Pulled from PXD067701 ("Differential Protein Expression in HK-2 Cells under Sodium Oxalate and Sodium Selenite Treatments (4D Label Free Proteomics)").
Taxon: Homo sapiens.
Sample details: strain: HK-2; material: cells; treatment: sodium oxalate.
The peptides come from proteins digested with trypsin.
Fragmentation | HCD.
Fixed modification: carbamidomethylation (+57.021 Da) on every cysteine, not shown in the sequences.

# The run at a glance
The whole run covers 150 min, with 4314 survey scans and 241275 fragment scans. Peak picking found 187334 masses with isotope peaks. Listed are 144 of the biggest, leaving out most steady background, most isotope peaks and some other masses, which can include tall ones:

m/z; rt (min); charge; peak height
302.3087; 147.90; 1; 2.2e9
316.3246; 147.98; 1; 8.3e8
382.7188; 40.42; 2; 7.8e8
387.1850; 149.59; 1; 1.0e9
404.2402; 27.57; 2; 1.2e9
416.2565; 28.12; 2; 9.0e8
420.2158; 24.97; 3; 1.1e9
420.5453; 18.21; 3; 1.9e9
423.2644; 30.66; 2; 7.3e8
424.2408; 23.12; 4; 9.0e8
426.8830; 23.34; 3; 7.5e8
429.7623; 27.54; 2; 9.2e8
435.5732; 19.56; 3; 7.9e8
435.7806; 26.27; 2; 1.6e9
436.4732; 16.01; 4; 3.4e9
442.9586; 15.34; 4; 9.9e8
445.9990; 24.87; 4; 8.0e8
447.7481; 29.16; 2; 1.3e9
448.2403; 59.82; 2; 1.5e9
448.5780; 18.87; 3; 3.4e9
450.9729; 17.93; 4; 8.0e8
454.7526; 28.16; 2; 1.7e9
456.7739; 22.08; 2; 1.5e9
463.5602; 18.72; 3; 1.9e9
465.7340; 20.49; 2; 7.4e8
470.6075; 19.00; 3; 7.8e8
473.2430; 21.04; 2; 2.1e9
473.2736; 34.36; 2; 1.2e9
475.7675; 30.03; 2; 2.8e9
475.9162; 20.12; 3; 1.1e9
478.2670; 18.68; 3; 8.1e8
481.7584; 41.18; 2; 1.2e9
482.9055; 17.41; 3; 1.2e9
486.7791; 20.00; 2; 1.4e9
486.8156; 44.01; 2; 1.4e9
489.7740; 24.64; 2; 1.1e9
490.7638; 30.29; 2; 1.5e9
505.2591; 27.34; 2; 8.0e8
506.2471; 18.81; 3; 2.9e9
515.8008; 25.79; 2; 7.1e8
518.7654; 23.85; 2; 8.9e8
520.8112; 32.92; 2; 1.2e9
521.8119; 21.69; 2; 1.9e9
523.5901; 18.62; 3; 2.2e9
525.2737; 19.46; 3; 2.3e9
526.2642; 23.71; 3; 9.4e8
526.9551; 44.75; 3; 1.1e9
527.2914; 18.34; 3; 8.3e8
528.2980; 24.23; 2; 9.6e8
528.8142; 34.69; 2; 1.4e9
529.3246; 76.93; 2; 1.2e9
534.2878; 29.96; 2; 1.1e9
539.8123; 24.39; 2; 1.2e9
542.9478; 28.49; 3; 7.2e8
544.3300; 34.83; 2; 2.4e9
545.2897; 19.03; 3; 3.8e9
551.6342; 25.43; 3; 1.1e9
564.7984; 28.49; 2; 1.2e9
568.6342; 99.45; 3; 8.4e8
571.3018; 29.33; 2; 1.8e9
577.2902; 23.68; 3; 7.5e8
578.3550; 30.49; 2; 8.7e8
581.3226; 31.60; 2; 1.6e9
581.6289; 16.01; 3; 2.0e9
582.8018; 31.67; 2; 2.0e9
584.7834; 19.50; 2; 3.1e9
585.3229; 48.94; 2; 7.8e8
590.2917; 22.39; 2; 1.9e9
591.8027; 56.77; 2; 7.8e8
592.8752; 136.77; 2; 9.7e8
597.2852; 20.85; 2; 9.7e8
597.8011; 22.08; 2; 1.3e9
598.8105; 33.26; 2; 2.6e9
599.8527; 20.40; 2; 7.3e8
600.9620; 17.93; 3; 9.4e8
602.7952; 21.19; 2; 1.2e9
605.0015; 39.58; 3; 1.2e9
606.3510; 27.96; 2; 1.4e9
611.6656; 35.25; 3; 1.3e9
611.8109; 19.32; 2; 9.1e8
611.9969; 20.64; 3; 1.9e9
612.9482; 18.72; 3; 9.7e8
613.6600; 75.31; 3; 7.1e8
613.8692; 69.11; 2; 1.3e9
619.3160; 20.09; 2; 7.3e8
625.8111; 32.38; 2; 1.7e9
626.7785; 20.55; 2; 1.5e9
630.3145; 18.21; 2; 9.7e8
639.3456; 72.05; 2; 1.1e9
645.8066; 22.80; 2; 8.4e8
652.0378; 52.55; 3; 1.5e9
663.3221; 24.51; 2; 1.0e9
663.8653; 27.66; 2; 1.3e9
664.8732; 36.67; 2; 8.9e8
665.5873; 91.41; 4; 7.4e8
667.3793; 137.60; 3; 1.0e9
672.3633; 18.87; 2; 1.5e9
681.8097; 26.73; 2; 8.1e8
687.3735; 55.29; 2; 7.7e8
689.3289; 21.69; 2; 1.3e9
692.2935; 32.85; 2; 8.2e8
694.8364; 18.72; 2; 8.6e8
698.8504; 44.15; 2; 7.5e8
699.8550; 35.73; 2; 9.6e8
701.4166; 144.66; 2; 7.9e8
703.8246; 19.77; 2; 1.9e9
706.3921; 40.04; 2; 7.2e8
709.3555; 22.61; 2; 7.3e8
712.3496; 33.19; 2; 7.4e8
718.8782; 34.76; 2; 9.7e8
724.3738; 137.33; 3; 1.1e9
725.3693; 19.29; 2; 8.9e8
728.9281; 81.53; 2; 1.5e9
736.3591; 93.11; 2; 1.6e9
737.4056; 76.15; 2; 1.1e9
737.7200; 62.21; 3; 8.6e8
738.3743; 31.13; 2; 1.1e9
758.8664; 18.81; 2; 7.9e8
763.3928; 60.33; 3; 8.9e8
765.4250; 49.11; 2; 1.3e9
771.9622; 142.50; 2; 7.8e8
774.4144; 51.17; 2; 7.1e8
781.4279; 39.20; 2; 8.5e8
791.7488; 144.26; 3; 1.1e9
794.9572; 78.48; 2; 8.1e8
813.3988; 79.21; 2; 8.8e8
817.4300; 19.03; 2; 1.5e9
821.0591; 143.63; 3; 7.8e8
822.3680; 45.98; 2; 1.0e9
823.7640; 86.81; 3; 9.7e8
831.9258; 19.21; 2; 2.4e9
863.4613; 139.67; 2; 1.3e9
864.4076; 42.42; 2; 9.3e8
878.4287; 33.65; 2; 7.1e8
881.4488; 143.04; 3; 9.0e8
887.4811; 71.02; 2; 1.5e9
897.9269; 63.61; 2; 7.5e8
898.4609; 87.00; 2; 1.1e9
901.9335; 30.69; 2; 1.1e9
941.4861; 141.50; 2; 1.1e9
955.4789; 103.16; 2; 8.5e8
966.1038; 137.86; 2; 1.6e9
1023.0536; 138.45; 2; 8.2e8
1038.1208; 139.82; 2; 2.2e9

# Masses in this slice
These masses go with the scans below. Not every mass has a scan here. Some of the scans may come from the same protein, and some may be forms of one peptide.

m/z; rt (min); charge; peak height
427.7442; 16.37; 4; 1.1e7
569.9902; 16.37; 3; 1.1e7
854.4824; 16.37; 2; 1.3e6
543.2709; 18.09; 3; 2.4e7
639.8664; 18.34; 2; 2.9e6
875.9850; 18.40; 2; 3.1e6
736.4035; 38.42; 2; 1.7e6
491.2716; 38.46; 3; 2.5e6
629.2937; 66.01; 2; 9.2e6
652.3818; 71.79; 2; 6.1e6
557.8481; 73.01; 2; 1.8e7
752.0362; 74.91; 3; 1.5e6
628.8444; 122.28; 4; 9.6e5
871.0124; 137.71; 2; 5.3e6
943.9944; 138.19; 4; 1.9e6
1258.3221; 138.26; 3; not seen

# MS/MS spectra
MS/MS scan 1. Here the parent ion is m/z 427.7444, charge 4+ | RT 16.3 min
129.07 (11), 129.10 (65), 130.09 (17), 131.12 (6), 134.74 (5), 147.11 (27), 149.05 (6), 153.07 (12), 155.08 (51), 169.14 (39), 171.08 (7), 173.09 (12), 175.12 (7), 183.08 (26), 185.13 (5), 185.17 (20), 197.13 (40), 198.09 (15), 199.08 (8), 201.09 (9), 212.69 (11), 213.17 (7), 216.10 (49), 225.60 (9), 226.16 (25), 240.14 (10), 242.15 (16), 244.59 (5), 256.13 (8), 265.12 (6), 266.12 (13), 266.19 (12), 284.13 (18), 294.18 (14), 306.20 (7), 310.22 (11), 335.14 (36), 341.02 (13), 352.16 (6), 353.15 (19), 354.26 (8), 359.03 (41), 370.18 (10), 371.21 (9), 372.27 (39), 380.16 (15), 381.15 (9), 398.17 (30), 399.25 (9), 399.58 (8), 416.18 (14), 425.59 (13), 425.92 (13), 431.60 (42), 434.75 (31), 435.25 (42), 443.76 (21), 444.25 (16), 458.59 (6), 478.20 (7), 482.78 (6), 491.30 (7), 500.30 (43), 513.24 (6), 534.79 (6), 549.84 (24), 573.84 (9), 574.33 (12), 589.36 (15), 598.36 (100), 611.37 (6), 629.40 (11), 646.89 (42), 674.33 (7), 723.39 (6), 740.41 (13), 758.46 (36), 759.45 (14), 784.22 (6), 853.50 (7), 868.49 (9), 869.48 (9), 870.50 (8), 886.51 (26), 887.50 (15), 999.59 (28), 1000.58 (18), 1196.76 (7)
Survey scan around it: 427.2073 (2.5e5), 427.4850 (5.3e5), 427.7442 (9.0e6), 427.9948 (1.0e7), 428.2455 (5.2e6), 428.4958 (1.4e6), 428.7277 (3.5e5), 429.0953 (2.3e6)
Peptide matches:
1. EATNPPVIQEEKPKK, 0.99
From: Protein disulfide-isomerase A3 (PDIA3, P30101)
Annotated peaks: y1-H2O 129.10, y1-NH3 130.09, y1 147.11, a2 173.09, b2-H2O 183.08, b2 201.09, b3-H2O 284.13, internal-PPV 294.18, y5-H2O 2+ 306.20, internal-PVI 310.22, y3 372.27, b4-H2O 398.17, b4 416.18, y11 3+ 431.60, y7-H2O 2+ 434.75, y7-NH3 2+ 435.25, y7 2+ 443.76, y8-H2O 2+ 491.30, y8 2+ 500.30, b5 513.24, y9 2+ 549.84, y10-H2O 2+ 589.36, y10 2+ 598.36, y5 629.40, y11 2+ 646.89, y6 758.46, y7-H2O 868.49, y7-NH3 869.48, y7 886.51, y8 999.59

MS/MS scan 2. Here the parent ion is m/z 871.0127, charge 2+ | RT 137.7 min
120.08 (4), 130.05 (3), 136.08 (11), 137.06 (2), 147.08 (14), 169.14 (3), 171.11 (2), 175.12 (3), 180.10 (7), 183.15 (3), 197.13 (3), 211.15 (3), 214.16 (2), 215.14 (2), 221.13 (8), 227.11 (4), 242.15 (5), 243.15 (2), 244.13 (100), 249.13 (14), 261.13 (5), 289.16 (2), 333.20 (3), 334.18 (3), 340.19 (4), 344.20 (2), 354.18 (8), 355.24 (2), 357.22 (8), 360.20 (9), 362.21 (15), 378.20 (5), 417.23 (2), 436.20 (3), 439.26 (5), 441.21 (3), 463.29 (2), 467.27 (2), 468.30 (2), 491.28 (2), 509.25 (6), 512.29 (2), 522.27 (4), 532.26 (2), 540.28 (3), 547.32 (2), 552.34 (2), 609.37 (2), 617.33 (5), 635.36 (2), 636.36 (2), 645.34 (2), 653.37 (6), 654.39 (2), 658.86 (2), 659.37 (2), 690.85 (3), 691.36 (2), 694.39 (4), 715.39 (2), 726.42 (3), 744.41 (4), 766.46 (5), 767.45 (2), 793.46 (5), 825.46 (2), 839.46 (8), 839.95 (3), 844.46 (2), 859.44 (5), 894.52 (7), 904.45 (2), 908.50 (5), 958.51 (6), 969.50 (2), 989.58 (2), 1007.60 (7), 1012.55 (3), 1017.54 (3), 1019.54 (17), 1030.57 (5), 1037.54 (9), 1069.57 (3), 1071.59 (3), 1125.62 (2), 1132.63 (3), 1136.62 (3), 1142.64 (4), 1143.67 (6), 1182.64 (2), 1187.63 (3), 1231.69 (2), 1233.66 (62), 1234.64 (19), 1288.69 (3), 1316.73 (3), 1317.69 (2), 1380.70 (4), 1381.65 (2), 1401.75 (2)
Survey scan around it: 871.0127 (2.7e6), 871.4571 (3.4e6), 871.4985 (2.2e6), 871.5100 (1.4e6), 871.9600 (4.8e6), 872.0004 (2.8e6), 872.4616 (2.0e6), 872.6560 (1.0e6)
Peptide matches:
1. ITYLPAGQSVLLQLPQ, 0.99
From: Prohibitin 1 (PHB1, P35232)
Annotated peaks: y1-NH3 130.05, Y immonium 136.08, y1 147.08, internal-LP-CO 183.15, b2-H2O 197.13, internal-LP 211.15, internal-LQ-CO 214.16, b2 215.14, y2-NH3 227.11, internal-LQ 242.15, y2 244.13, y3-NH3 340.19, internal-PAGQ 354.18, internal-LLQ 355.24, y3 357.22, b3-H2O 360.20, b3 378.20, internal-PAGQS 441.21, a4 463.29, y4-H2O 467.27, b4 491.28, b6 659.37, b8 844.46, y9-H2O 1007.60, b10-H2O 1012.55, b10 1030.57, b11-H2O 1125.62, y11-NH3 1136.62, b11 1143.67, y12-NH3 1233.66

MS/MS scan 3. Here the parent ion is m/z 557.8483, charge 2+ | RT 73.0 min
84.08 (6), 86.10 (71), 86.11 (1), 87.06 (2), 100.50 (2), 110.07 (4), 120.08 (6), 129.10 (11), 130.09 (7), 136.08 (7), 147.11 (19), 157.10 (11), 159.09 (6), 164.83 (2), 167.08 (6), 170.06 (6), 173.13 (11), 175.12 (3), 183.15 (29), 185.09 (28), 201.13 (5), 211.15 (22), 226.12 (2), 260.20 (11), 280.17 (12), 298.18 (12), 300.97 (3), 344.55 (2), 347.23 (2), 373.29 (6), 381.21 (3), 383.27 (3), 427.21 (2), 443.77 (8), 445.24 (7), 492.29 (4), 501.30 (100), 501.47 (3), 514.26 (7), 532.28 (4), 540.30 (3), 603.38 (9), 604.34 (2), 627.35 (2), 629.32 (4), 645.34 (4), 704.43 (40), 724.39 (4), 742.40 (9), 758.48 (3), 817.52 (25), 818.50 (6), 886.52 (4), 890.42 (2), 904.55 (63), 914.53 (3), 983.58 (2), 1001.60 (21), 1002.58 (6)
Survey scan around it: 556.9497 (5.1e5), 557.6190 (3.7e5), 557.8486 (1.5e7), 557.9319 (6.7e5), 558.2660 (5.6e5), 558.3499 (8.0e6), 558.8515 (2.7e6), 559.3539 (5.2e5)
Peptide matches:
1. LPSITTEILK, 0.99
From: Prohibitin 1 (PHB1, P35232)
Annotated peaks: K-NH3 immonium 84.08, L/I immonium 86.10, y1-H2O 129.10, y1-NH3 130.09, y1 147.11, internal-PS-CO 157.10, internal-PS-H2O 167.08, internal-SI-CO 173.13, a2 183.15, internal-PS 185.09, internal-SI 201.13, b2 211.15, y2 260.20, b3-H2O 280.17, b3 298.18, y3 373.29, y8-H2O 2+ 443.77, y9-H2O 2+ 492.29, y9 2+ 501.30, y5 603.38, internal-PSITTE 629.32, y6 704.43, b7-H2O 724.39, y7 817.52, y8 904.55, y9 1001.60

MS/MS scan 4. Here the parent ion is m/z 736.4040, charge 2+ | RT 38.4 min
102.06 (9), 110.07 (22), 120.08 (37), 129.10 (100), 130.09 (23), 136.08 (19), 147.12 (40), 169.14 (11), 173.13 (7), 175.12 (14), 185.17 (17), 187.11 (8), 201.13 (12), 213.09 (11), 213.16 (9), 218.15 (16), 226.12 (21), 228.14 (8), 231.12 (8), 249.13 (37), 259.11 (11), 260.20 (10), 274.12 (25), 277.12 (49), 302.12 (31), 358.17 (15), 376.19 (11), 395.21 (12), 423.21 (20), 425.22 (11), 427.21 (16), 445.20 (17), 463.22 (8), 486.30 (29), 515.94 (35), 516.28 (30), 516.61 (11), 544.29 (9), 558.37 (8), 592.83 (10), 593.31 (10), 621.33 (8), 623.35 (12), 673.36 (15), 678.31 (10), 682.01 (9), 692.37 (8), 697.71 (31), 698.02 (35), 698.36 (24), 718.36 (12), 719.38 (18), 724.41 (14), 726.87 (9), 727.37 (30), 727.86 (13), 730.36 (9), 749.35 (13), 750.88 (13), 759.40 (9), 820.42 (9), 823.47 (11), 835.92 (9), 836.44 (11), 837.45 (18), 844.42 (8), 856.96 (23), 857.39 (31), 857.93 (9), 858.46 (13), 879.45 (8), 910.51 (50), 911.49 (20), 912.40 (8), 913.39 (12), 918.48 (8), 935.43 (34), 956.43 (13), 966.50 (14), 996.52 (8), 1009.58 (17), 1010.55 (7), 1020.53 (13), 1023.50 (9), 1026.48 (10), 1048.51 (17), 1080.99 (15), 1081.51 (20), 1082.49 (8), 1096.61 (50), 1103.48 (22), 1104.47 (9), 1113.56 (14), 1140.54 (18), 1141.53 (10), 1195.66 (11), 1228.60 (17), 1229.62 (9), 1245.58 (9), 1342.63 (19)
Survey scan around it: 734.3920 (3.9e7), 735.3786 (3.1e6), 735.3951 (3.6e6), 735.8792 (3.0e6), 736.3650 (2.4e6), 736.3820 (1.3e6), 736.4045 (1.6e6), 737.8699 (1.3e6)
Peptide matches:
1. EFVSVSVTHPELK, 0.99
From: Endoplasmic reticulum aminopeptidase 1 (ERAP1, Q9NZ08)
Annotated peaks: a1 102.06, H immonium 110.07, F immonium 120.08, y1-H2O 129.10, y1-NH3 130.09, y1 147.12, a2 249.13, b2-H2O 259.11, y2 260.20, b2 277.12, b3 376.19, b4 463.22, y4 486.30, y6 724.41, y7 823.47, y8 910.51, y9 1009.58, y10 1096.61

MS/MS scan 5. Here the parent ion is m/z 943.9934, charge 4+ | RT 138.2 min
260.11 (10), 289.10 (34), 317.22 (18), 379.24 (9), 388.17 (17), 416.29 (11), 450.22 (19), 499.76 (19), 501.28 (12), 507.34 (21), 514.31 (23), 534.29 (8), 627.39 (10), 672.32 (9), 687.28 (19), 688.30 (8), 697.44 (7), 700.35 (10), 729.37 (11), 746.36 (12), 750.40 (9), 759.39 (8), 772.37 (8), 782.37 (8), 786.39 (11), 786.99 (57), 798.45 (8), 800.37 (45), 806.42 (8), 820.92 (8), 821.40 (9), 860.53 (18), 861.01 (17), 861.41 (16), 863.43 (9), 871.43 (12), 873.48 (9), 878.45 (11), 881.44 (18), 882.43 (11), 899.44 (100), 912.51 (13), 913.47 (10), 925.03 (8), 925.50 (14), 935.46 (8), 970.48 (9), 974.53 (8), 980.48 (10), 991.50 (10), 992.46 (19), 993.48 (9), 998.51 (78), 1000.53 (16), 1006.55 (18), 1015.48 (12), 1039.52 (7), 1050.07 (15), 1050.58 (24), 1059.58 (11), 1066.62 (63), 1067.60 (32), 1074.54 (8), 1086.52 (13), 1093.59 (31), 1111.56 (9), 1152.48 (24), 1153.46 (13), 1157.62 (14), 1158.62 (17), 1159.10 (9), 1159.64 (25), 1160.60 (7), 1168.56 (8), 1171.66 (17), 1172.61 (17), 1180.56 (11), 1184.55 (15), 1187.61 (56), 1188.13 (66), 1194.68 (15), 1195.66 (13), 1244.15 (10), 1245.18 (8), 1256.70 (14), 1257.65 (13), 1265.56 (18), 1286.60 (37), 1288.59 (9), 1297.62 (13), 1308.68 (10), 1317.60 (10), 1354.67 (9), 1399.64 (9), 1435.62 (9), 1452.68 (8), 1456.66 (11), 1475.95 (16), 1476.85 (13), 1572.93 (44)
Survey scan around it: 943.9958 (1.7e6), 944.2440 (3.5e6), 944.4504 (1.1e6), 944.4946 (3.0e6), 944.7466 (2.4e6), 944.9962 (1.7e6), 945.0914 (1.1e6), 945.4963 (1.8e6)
Peptide matches:
1. HTFGEDLVVCQIGMSSYEFPPALKPPEDLVVLGK, 0.90
From: NF-kappa-B-repressing factor (NKRF, O15226)
Annotated peaks: internal-VC 260.11, internal-CQ 289.10, y3 317.22, internal-PPAL 379.24, internal-VCQ 388.17, y4 416.29, b8 2+ 450.22, b9 2+ 499.76, b6 687.28, b12 2+ 700.35, a7 772.37, b7-H2O 782.37, y15 2+ 786.99, b7 800.37, y16 2+ 860.53, b8-H2O 881.44, b8 899.44, y17 2+ 925.03, b25 3+ 935.46, b9-H2O 980.48, b9 998.51, y18 2+ 1006.55, y19 2+ 1050.07, y19 2+ 13C 1050.58, y10 1066.62, y20 2+ 1093.59, y21 2+ 1159.10, y22 2+ 1187.61, y23 2+ 1244.15, b11 1286.60, b12 1399.64, b13 1456.66, y15 1572.93

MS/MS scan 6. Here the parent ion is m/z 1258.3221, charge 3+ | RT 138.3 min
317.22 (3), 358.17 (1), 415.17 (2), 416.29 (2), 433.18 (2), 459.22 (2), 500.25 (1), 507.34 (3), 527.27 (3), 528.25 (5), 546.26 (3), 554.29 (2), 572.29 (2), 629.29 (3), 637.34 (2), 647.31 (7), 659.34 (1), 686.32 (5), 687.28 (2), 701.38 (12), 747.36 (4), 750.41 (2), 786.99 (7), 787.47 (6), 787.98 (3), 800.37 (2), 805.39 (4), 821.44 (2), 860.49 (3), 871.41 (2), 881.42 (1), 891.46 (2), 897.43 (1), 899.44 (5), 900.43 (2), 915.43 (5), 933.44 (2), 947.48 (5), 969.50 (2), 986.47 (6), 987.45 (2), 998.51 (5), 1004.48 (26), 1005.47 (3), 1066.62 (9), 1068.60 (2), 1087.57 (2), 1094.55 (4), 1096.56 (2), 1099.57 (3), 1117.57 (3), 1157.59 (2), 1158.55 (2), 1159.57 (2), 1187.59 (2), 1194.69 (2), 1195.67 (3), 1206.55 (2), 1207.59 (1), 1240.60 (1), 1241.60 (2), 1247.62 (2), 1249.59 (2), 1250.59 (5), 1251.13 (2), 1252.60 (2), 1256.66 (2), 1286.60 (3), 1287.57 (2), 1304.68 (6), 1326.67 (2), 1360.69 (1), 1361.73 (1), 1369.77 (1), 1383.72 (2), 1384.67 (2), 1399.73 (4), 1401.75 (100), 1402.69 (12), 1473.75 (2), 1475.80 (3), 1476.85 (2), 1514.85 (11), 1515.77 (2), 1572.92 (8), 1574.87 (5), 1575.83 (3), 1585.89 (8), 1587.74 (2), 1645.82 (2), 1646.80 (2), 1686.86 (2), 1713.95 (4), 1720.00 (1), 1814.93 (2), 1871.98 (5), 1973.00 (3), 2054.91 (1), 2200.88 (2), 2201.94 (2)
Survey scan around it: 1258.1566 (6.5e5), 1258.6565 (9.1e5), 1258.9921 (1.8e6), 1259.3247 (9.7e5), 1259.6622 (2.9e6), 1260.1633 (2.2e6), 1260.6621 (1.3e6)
Same neutral mass as scan 5, in a different charge state and at about the same time. The peaks in common include that scan's b7, b8, b9, b11, y3, y4, y10 and y15.
Peptide matches:
1. HTFGEDLVVCQIGMSSYEFPPALKPPEDLVVLGK, 0.90
From: NF-kappa-B-repressing factor (NKRF, O15226)
Annotated peaks: y3 317.22, y4 416.29, b6 687.28, b7 800.37, y16 2+ 860.49, b8-H2O 881.42, b8 899.44, b9 998.51, y10 1066.62, b10 1158.55, y11 1194.69, parent-NH3 3+ 1252.60, b11 1286.60, b25 2+ 1402.69, y15 1572.92, b14 1587.74, y16 1720.00

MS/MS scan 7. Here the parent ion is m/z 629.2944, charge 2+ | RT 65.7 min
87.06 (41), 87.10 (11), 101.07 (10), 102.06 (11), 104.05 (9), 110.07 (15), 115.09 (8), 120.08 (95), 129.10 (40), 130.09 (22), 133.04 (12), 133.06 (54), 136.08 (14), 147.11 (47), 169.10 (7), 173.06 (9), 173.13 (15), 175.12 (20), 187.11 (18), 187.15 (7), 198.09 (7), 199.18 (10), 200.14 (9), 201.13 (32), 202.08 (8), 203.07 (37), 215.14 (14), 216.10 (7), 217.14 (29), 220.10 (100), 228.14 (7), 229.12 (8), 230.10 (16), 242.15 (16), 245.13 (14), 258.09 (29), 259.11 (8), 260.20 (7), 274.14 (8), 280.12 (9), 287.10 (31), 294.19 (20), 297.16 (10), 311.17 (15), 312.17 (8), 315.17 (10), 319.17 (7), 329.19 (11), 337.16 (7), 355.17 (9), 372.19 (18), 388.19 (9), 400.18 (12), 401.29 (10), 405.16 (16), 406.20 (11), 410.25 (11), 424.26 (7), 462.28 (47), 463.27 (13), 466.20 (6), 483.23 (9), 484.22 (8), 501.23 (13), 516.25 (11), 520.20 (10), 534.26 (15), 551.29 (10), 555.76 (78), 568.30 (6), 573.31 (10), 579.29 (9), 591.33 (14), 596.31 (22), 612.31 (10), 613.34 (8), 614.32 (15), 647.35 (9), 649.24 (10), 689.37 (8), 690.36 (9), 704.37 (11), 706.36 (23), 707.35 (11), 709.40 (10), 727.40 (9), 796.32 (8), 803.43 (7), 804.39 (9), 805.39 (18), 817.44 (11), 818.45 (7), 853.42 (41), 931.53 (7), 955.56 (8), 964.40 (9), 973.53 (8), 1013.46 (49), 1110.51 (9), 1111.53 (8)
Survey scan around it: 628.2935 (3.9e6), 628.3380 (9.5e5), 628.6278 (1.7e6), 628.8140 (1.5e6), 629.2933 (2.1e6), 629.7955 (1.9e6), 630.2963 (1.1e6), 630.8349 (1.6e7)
Peptide matches:
1. FPCFDEPAFK, 0.99
From: Endoplasmic reticulum aminopeptidase 1 (ERAP1, Q9NZ08) (or a close relative)
Annotated peaks: E immonium 102.06, F immonium 120.08, y1-H2O 129.10, y1-NH3 130.09, C(cam) immonium 133.04, y1 147.11, a2 217.14, b2 245.13, y2 294.19, b3 405.16, y4 462.28, y9 2+ 555.76, y5-H2O 573.31, y5 591.33, b5-H2O 649.24, y6 706.36, b6 796.32, y7 853.42, b8 964.40, y8 1013.46, y9 1110.51

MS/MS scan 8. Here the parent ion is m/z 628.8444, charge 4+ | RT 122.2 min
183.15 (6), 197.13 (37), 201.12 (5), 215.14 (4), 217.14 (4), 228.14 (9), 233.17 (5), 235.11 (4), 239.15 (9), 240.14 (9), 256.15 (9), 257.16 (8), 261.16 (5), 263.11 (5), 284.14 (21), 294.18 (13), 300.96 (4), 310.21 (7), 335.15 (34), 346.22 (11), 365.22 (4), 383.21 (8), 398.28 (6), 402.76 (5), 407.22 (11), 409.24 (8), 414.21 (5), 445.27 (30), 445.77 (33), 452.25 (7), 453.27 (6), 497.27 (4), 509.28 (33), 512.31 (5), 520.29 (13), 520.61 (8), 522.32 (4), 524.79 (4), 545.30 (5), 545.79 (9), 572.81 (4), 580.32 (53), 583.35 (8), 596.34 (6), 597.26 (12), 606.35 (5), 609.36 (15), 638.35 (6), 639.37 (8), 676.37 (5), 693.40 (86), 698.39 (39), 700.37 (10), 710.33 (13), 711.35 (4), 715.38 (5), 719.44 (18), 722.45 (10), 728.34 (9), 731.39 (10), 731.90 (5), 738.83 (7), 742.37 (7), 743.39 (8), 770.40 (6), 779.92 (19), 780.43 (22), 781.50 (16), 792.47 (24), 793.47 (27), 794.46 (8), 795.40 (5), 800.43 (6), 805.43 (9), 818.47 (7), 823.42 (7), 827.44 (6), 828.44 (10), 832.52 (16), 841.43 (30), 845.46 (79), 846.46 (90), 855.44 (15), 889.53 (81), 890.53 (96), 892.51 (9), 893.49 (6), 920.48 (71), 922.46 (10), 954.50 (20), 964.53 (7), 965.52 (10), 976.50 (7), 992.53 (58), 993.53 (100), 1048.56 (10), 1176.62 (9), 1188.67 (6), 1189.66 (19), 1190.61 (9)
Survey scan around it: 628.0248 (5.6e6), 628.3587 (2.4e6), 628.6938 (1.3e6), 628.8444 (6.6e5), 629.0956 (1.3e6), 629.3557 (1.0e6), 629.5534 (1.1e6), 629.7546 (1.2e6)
Peptide matches:
1. VGEGTHFLIPWVQKPIIFDCR, 0.99
From: Prohibitin 1 (PHB1, P35232)
Annotated peaks: y2 335.15, y12 3+ 520.29, y8 2+ 524.79, y4 597.26, y10 2+ 638.35, b17 3+ 639.37, y5 710.33, b7 728.34, y11 2+ 731.39, y12 2+ 779.92, y12 2+ 13C 780.43, y6 823.42, y13-H2O 2+ 827.44, b8 841.43, b15 2+ 845.46, b16-NH3 2+ 893.49, y7 920.48, b9 954.50, y8 1048.56, y9 1176.62

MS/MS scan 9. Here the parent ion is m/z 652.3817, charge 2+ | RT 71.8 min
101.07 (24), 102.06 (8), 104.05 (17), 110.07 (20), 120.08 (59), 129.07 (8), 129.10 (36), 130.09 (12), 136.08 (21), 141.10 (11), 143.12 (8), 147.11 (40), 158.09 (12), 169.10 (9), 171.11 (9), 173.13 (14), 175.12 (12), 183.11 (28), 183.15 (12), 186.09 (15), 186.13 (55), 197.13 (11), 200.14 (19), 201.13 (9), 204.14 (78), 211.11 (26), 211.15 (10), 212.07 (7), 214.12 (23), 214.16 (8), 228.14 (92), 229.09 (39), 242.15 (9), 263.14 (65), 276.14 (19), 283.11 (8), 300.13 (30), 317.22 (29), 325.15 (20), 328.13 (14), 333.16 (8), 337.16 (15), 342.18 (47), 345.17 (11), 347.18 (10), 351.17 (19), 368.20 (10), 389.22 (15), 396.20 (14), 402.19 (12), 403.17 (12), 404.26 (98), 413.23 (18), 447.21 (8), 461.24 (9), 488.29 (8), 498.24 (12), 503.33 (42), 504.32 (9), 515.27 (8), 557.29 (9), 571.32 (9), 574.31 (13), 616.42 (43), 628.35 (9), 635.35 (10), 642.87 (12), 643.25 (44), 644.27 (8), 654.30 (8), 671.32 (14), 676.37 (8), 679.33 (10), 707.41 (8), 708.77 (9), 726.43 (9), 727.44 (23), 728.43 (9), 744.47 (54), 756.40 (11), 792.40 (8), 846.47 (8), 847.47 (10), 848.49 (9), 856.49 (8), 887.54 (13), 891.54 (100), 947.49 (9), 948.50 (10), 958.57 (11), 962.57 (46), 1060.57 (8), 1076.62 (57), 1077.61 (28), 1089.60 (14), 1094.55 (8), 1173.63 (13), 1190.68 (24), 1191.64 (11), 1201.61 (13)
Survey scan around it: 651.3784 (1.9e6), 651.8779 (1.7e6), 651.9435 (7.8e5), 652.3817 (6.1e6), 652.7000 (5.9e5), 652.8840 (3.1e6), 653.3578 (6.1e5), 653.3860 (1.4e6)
Peptide matches:
1. INNAFQLVSIGK, 0.99
From: Endoplasmic reticulum aminopeptidase 1 (ERAP1, Q9NZ08)
Annotated peaks: Q immonium 101.07, F immonium 120.08, y1-H2O 129.10, y1-NH3 130.09, internal-IG-CO 143.12, y1 147.11, internal-NA-CO 158.09, internal-IG 171.11, internal-NA 186.09, y2-H2O 186.13, a2 200.14, y2 204.14, b2-NH3 211.11, internal-QL-CO 214.16, b2 228.14, internal-NN 229.09, internal-QL 242.15, internal-FQ 276.14, y3 317.22, b3-NH3 325.15, internal-NAF 333.16, b3 342.18, internal-AFQ 347.18, internal-FQL 389.22, b4-NH3 396.20, y4 404.26, b4 413.23, internal-NNAF 447.21, y5 503.33, y6 616.42, b6-NH3 671.32, y7-NH3 727.44, y7 744.47, y8 891.54, y9 962.57, y10 1076.62, y11-NH3 1173.63, y11 1190.68

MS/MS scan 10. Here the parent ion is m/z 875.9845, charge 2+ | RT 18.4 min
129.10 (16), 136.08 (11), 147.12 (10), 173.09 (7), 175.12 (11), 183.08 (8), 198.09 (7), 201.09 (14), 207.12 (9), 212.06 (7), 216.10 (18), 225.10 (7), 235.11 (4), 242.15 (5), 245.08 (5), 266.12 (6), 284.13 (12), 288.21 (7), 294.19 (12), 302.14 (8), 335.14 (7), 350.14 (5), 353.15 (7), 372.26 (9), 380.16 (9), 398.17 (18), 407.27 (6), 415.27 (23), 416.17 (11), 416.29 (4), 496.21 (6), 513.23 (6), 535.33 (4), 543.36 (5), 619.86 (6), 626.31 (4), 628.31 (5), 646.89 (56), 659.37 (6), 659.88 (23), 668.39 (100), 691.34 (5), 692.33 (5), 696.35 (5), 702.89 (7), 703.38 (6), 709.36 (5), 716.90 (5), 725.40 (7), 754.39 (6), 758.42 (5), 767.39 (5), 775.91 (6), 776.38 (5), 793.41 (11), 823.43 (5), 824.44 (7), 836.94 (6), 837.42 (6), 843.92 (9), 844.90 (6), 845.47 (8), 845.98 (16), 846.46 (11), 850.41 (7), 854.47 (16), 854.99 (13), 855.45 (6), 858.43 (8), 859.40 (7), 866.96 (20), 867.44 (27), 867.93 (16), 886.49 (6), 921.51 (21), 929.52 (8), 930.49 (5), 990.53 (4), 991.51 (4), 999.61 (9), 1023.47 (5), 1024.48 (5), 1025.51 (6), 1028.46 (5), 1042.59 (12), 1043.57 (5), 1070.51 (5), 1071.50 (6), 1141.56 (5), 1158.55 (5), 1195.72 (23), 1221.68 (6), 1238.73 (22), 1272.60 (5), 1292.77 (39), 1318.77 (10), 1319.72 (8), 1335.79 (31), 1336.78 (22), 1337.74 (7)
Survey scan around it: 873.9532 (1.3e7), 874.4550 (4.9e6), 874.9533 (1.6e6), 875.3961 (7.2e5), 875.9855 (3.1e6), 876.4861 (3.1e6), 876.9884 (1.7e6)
Compared with scan 1, this peptide measures about 43.01 Da heavier. Recurring here: that scan's b2, b5 and y1. Moved by the same mass, divided by the ion's charge: that scan's y3 to 415.27, y7 to 929.52, y8 to 1042.59, y10 2+ to 619.86, y11 2+ to 668.39.
Peptide matches:
1. EATNPPVIQEEKPK(carb)K, 0.70
2. EATNPPVIQEEK(carb)PKK, 0.15
From: Protein disulfide-isomerase A3 (PDIA3, P30101)
Annotated peaks for the leading candidate: y1-H2O 129.10, y1 147.12, a2 173.09, b2-H2O 183.08, b2 201.09, b3-H2O 284.13, internal-PPV 294.19, b3 302.14, b4-H2O 398.17, internal-PPVI 407.27, y3 415.27, b5-NH3 496.21, b5 513.23, internal-PPVIQ 535.33, y4 543.36, y10 2+ 619.86, y11-NH3 2+ 659.88, y11 2+ 668.39, b7-H2O 691.34, b7-NH3 692.33, b7 709.36, y12-NH3 2+ 716.90, parent-H2O 2+ 866.96, y7 929.52, y8 1042.59, y10-NH3 1221.68, y10 1238.73, y11-NH3 1318.77, y11 1335.79

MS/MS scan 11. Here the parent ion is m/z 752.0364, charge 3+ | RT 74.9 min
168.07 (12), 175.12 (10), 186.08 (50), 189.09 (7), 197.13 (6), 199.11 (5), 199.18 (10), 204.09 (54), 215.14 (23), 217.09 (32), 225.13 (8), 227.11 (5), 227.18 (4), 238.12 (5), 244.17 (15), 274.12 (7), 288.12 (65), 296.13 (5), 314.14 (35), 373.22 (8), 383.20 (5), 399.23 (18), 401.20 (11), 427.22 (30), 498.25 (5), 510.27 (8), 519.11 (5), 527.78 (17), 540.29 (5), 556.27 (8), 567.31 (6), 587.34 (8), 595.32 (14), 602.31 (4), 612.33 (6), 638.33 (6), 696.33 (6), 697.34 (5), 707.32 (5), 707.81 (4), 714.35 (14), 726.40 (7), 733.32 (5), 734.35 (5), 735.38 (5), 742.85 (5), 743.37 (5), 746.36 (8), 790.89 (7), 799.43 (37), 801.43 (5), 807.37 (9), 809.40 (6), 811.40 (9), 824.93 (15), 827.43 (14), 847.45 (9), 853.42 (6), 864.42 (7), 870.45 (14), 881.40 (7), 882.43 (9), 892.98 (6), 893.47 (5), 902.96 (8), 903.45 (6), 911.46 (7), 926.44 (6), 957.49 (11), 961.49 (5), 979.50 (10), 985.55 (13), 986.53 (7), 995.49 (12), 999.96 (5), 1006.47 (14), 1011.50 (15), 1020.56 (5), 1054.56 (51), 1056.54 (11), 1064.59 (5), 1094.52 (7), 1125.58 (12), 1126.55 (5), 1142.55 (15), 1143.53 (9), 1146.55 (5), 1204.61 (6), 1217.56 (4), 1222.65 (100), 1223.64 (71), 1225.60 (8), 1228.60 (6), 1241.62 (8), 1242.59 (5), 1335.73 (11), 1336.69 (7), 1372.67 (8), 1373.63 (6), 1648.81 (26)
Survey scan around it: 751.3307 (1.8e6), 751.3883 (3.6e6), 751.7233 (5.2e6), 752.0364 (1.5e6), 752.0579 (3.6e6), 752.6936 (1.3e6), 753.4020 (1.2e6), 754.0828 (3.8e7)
Peptide matches:
1. ELGSSSIAHMVMGTTNQFSTR, 0.90
From: Endoplasmic reticulum aminopeptidase 1 (ERAP1, Q9NZ08)
Annotated peaks: y1 175.12, a2 215.14, b2-H2O 225.13, y7 2+ 427.22, y4 510.27, y5 638.33, y6-H2O 734.35, b15-H2O 2+ 742.85, parent-NH3 3+ 746.36, y7 853.42, b9-H2O 864.42, b9 882.43, y19 2+ 1006.47, y9 1011.50, b11-H2O 1094.52, y10 1142.55, b12-H2O 1225.60, y11 1241.62, y12 1372.67

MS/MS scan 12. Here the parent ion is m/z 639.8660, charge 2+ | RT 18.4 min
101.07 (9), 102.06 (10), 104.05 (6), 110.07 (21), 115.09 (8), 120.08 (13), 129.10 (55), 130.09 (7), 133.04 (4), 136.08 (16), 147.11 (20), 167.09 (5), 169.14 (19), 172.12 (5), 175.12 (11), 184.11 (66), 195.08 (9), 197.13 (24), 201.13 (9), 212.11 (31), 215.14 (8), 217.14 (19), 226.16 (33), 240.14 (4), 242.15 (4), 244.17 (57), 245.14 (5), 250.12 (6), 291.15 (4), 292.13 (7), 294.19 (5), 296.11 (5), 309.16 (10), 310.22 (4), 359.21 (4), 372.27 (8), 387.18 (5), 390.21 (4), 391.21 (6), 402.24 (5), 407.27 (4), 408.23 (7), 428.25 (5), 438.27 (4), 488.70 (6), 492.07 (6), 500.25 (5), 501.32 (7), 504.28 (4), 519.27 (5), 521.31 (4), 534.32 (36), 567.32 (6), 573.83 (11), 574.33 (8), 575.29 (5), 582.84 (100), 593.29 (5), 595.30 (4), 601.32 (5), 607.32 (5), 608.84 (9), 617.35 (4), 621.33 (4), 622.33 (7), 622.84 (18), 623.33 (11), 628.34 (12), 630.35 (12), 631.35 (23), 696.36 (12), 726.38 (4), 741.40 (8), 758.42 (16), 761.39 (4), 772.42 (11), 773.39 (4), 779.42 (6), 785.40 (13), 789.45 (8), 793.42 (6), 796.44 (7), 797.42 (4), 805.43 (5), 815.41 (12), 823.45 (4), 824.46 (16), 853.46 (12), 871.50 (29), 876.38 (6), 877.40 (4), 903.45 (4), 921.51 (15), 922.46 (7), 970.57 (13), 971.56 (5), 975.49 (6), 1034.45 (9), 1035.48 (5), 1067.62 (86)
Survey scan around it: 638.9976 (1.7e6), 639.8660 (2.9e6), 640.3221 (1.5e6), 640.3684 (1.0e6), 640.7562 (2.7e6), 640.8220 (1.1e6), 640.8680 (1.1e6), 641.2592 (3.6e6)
Peptide matches:
1. NPPVIQEEKPK, 0.99
From: Protein disulfide-isomerase A3 (PDIA3, P30101)
Annotated peaks: Q immonium 101.07, E immonium 102.06, y1-H2O 129.10, y1-NH3 130.09, y1 147.11, internal-PV-CO 169.14, a2 184.11, b2-NH3 195.08, internal-PV 197.13, b2 212.11, y2-H2O 226.16, internal-IQ 242.15, y2 244.17, b3-NH3 292.13, internal-PPV 294.19, b3 309.16, internal-PVI 310.22, y3 372.27, b4-NH3 391.21, internal-PPVI 407.27, b4 408.23, internal-IQEE 500.25, y9 2+ 534.32, internal-PVIQE 567.32, y10-H2O 2+ 573.83, y10-NH3 2+ 574.33, y10 2+ 582.84, y5 630.35, parent-NH3 2+ 631.35, internal-PVIQEE 696.36, y6 758.42, b7-NH3 761.39, y7 871.50, y8 970.57, y9 1067.62

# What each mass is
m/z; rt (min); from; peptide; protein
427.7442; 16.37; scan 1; EATNPPVIQEEKPKK; PDIA3
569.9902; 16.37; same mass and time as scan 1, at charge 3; EATNPPVIQEEKPKK; PDIA3
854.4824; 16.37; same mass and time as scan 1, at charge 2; EATNPPVIQEEKPKK; PDIA3
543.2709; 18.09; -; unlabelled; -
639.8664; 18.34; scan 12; NPPVIQEEKPK; PDIA3
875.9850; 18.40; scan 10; EATNPPVIQEEKPK(carb)K (site uncertain); PDIA3
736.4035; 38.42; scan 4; EFVSVSVTHPELK; ERAP1
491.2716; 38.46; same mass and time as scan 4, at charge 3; EFVSVSVTHPELK; ERAP1
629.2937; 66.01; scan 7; FPCFDEPAFK; ERAP1 (or a close relative)
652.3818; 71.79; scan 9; INNAFQLVSIGK; ERAP1
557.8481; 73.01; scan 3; LPSITTEILK; PHB1
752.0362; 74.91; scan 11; ELGSSSIAHMVMGTTNQFSTR; ERAP1
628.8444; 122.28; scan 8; VGEGTHFLIPWVQKPIIFDCR; PHB1
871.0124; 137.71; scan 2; ITYLPAGQSVLLQLPQ; PHB1
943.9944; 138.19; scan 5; HTFGEDLVVCQIGMSSYEFPPALKPPEDLVVLGK; NKRF
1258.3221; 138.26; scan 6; HTFGEDLVVCQIGMSSYEFPPALKPPEDLVVLGK; NKRF

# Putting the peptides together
- Scans 1, 10 and 12: 2 peptides of Protein disulfide-isomerase A3 (PDIA3, P30101). These scans cover residues 483-497 of its 505 residues.
- Scans 2, 3 and 8: 3 peptides of Prohibitin 1 (PHB1, P35232). These scans cover residues 50-70, 119-128 and 257-272 of its 272 residues.
- Scans 4, 7, 9 and 11: 4 peptides of Endoplasmic reticulum aminopeptidase 1 (ERAP1, Q9NZ08). These scans cover residues 191-200, 383-395, 640-651 and 865-885 of its 941 residues. 1 of the peptides could also come from a close relative.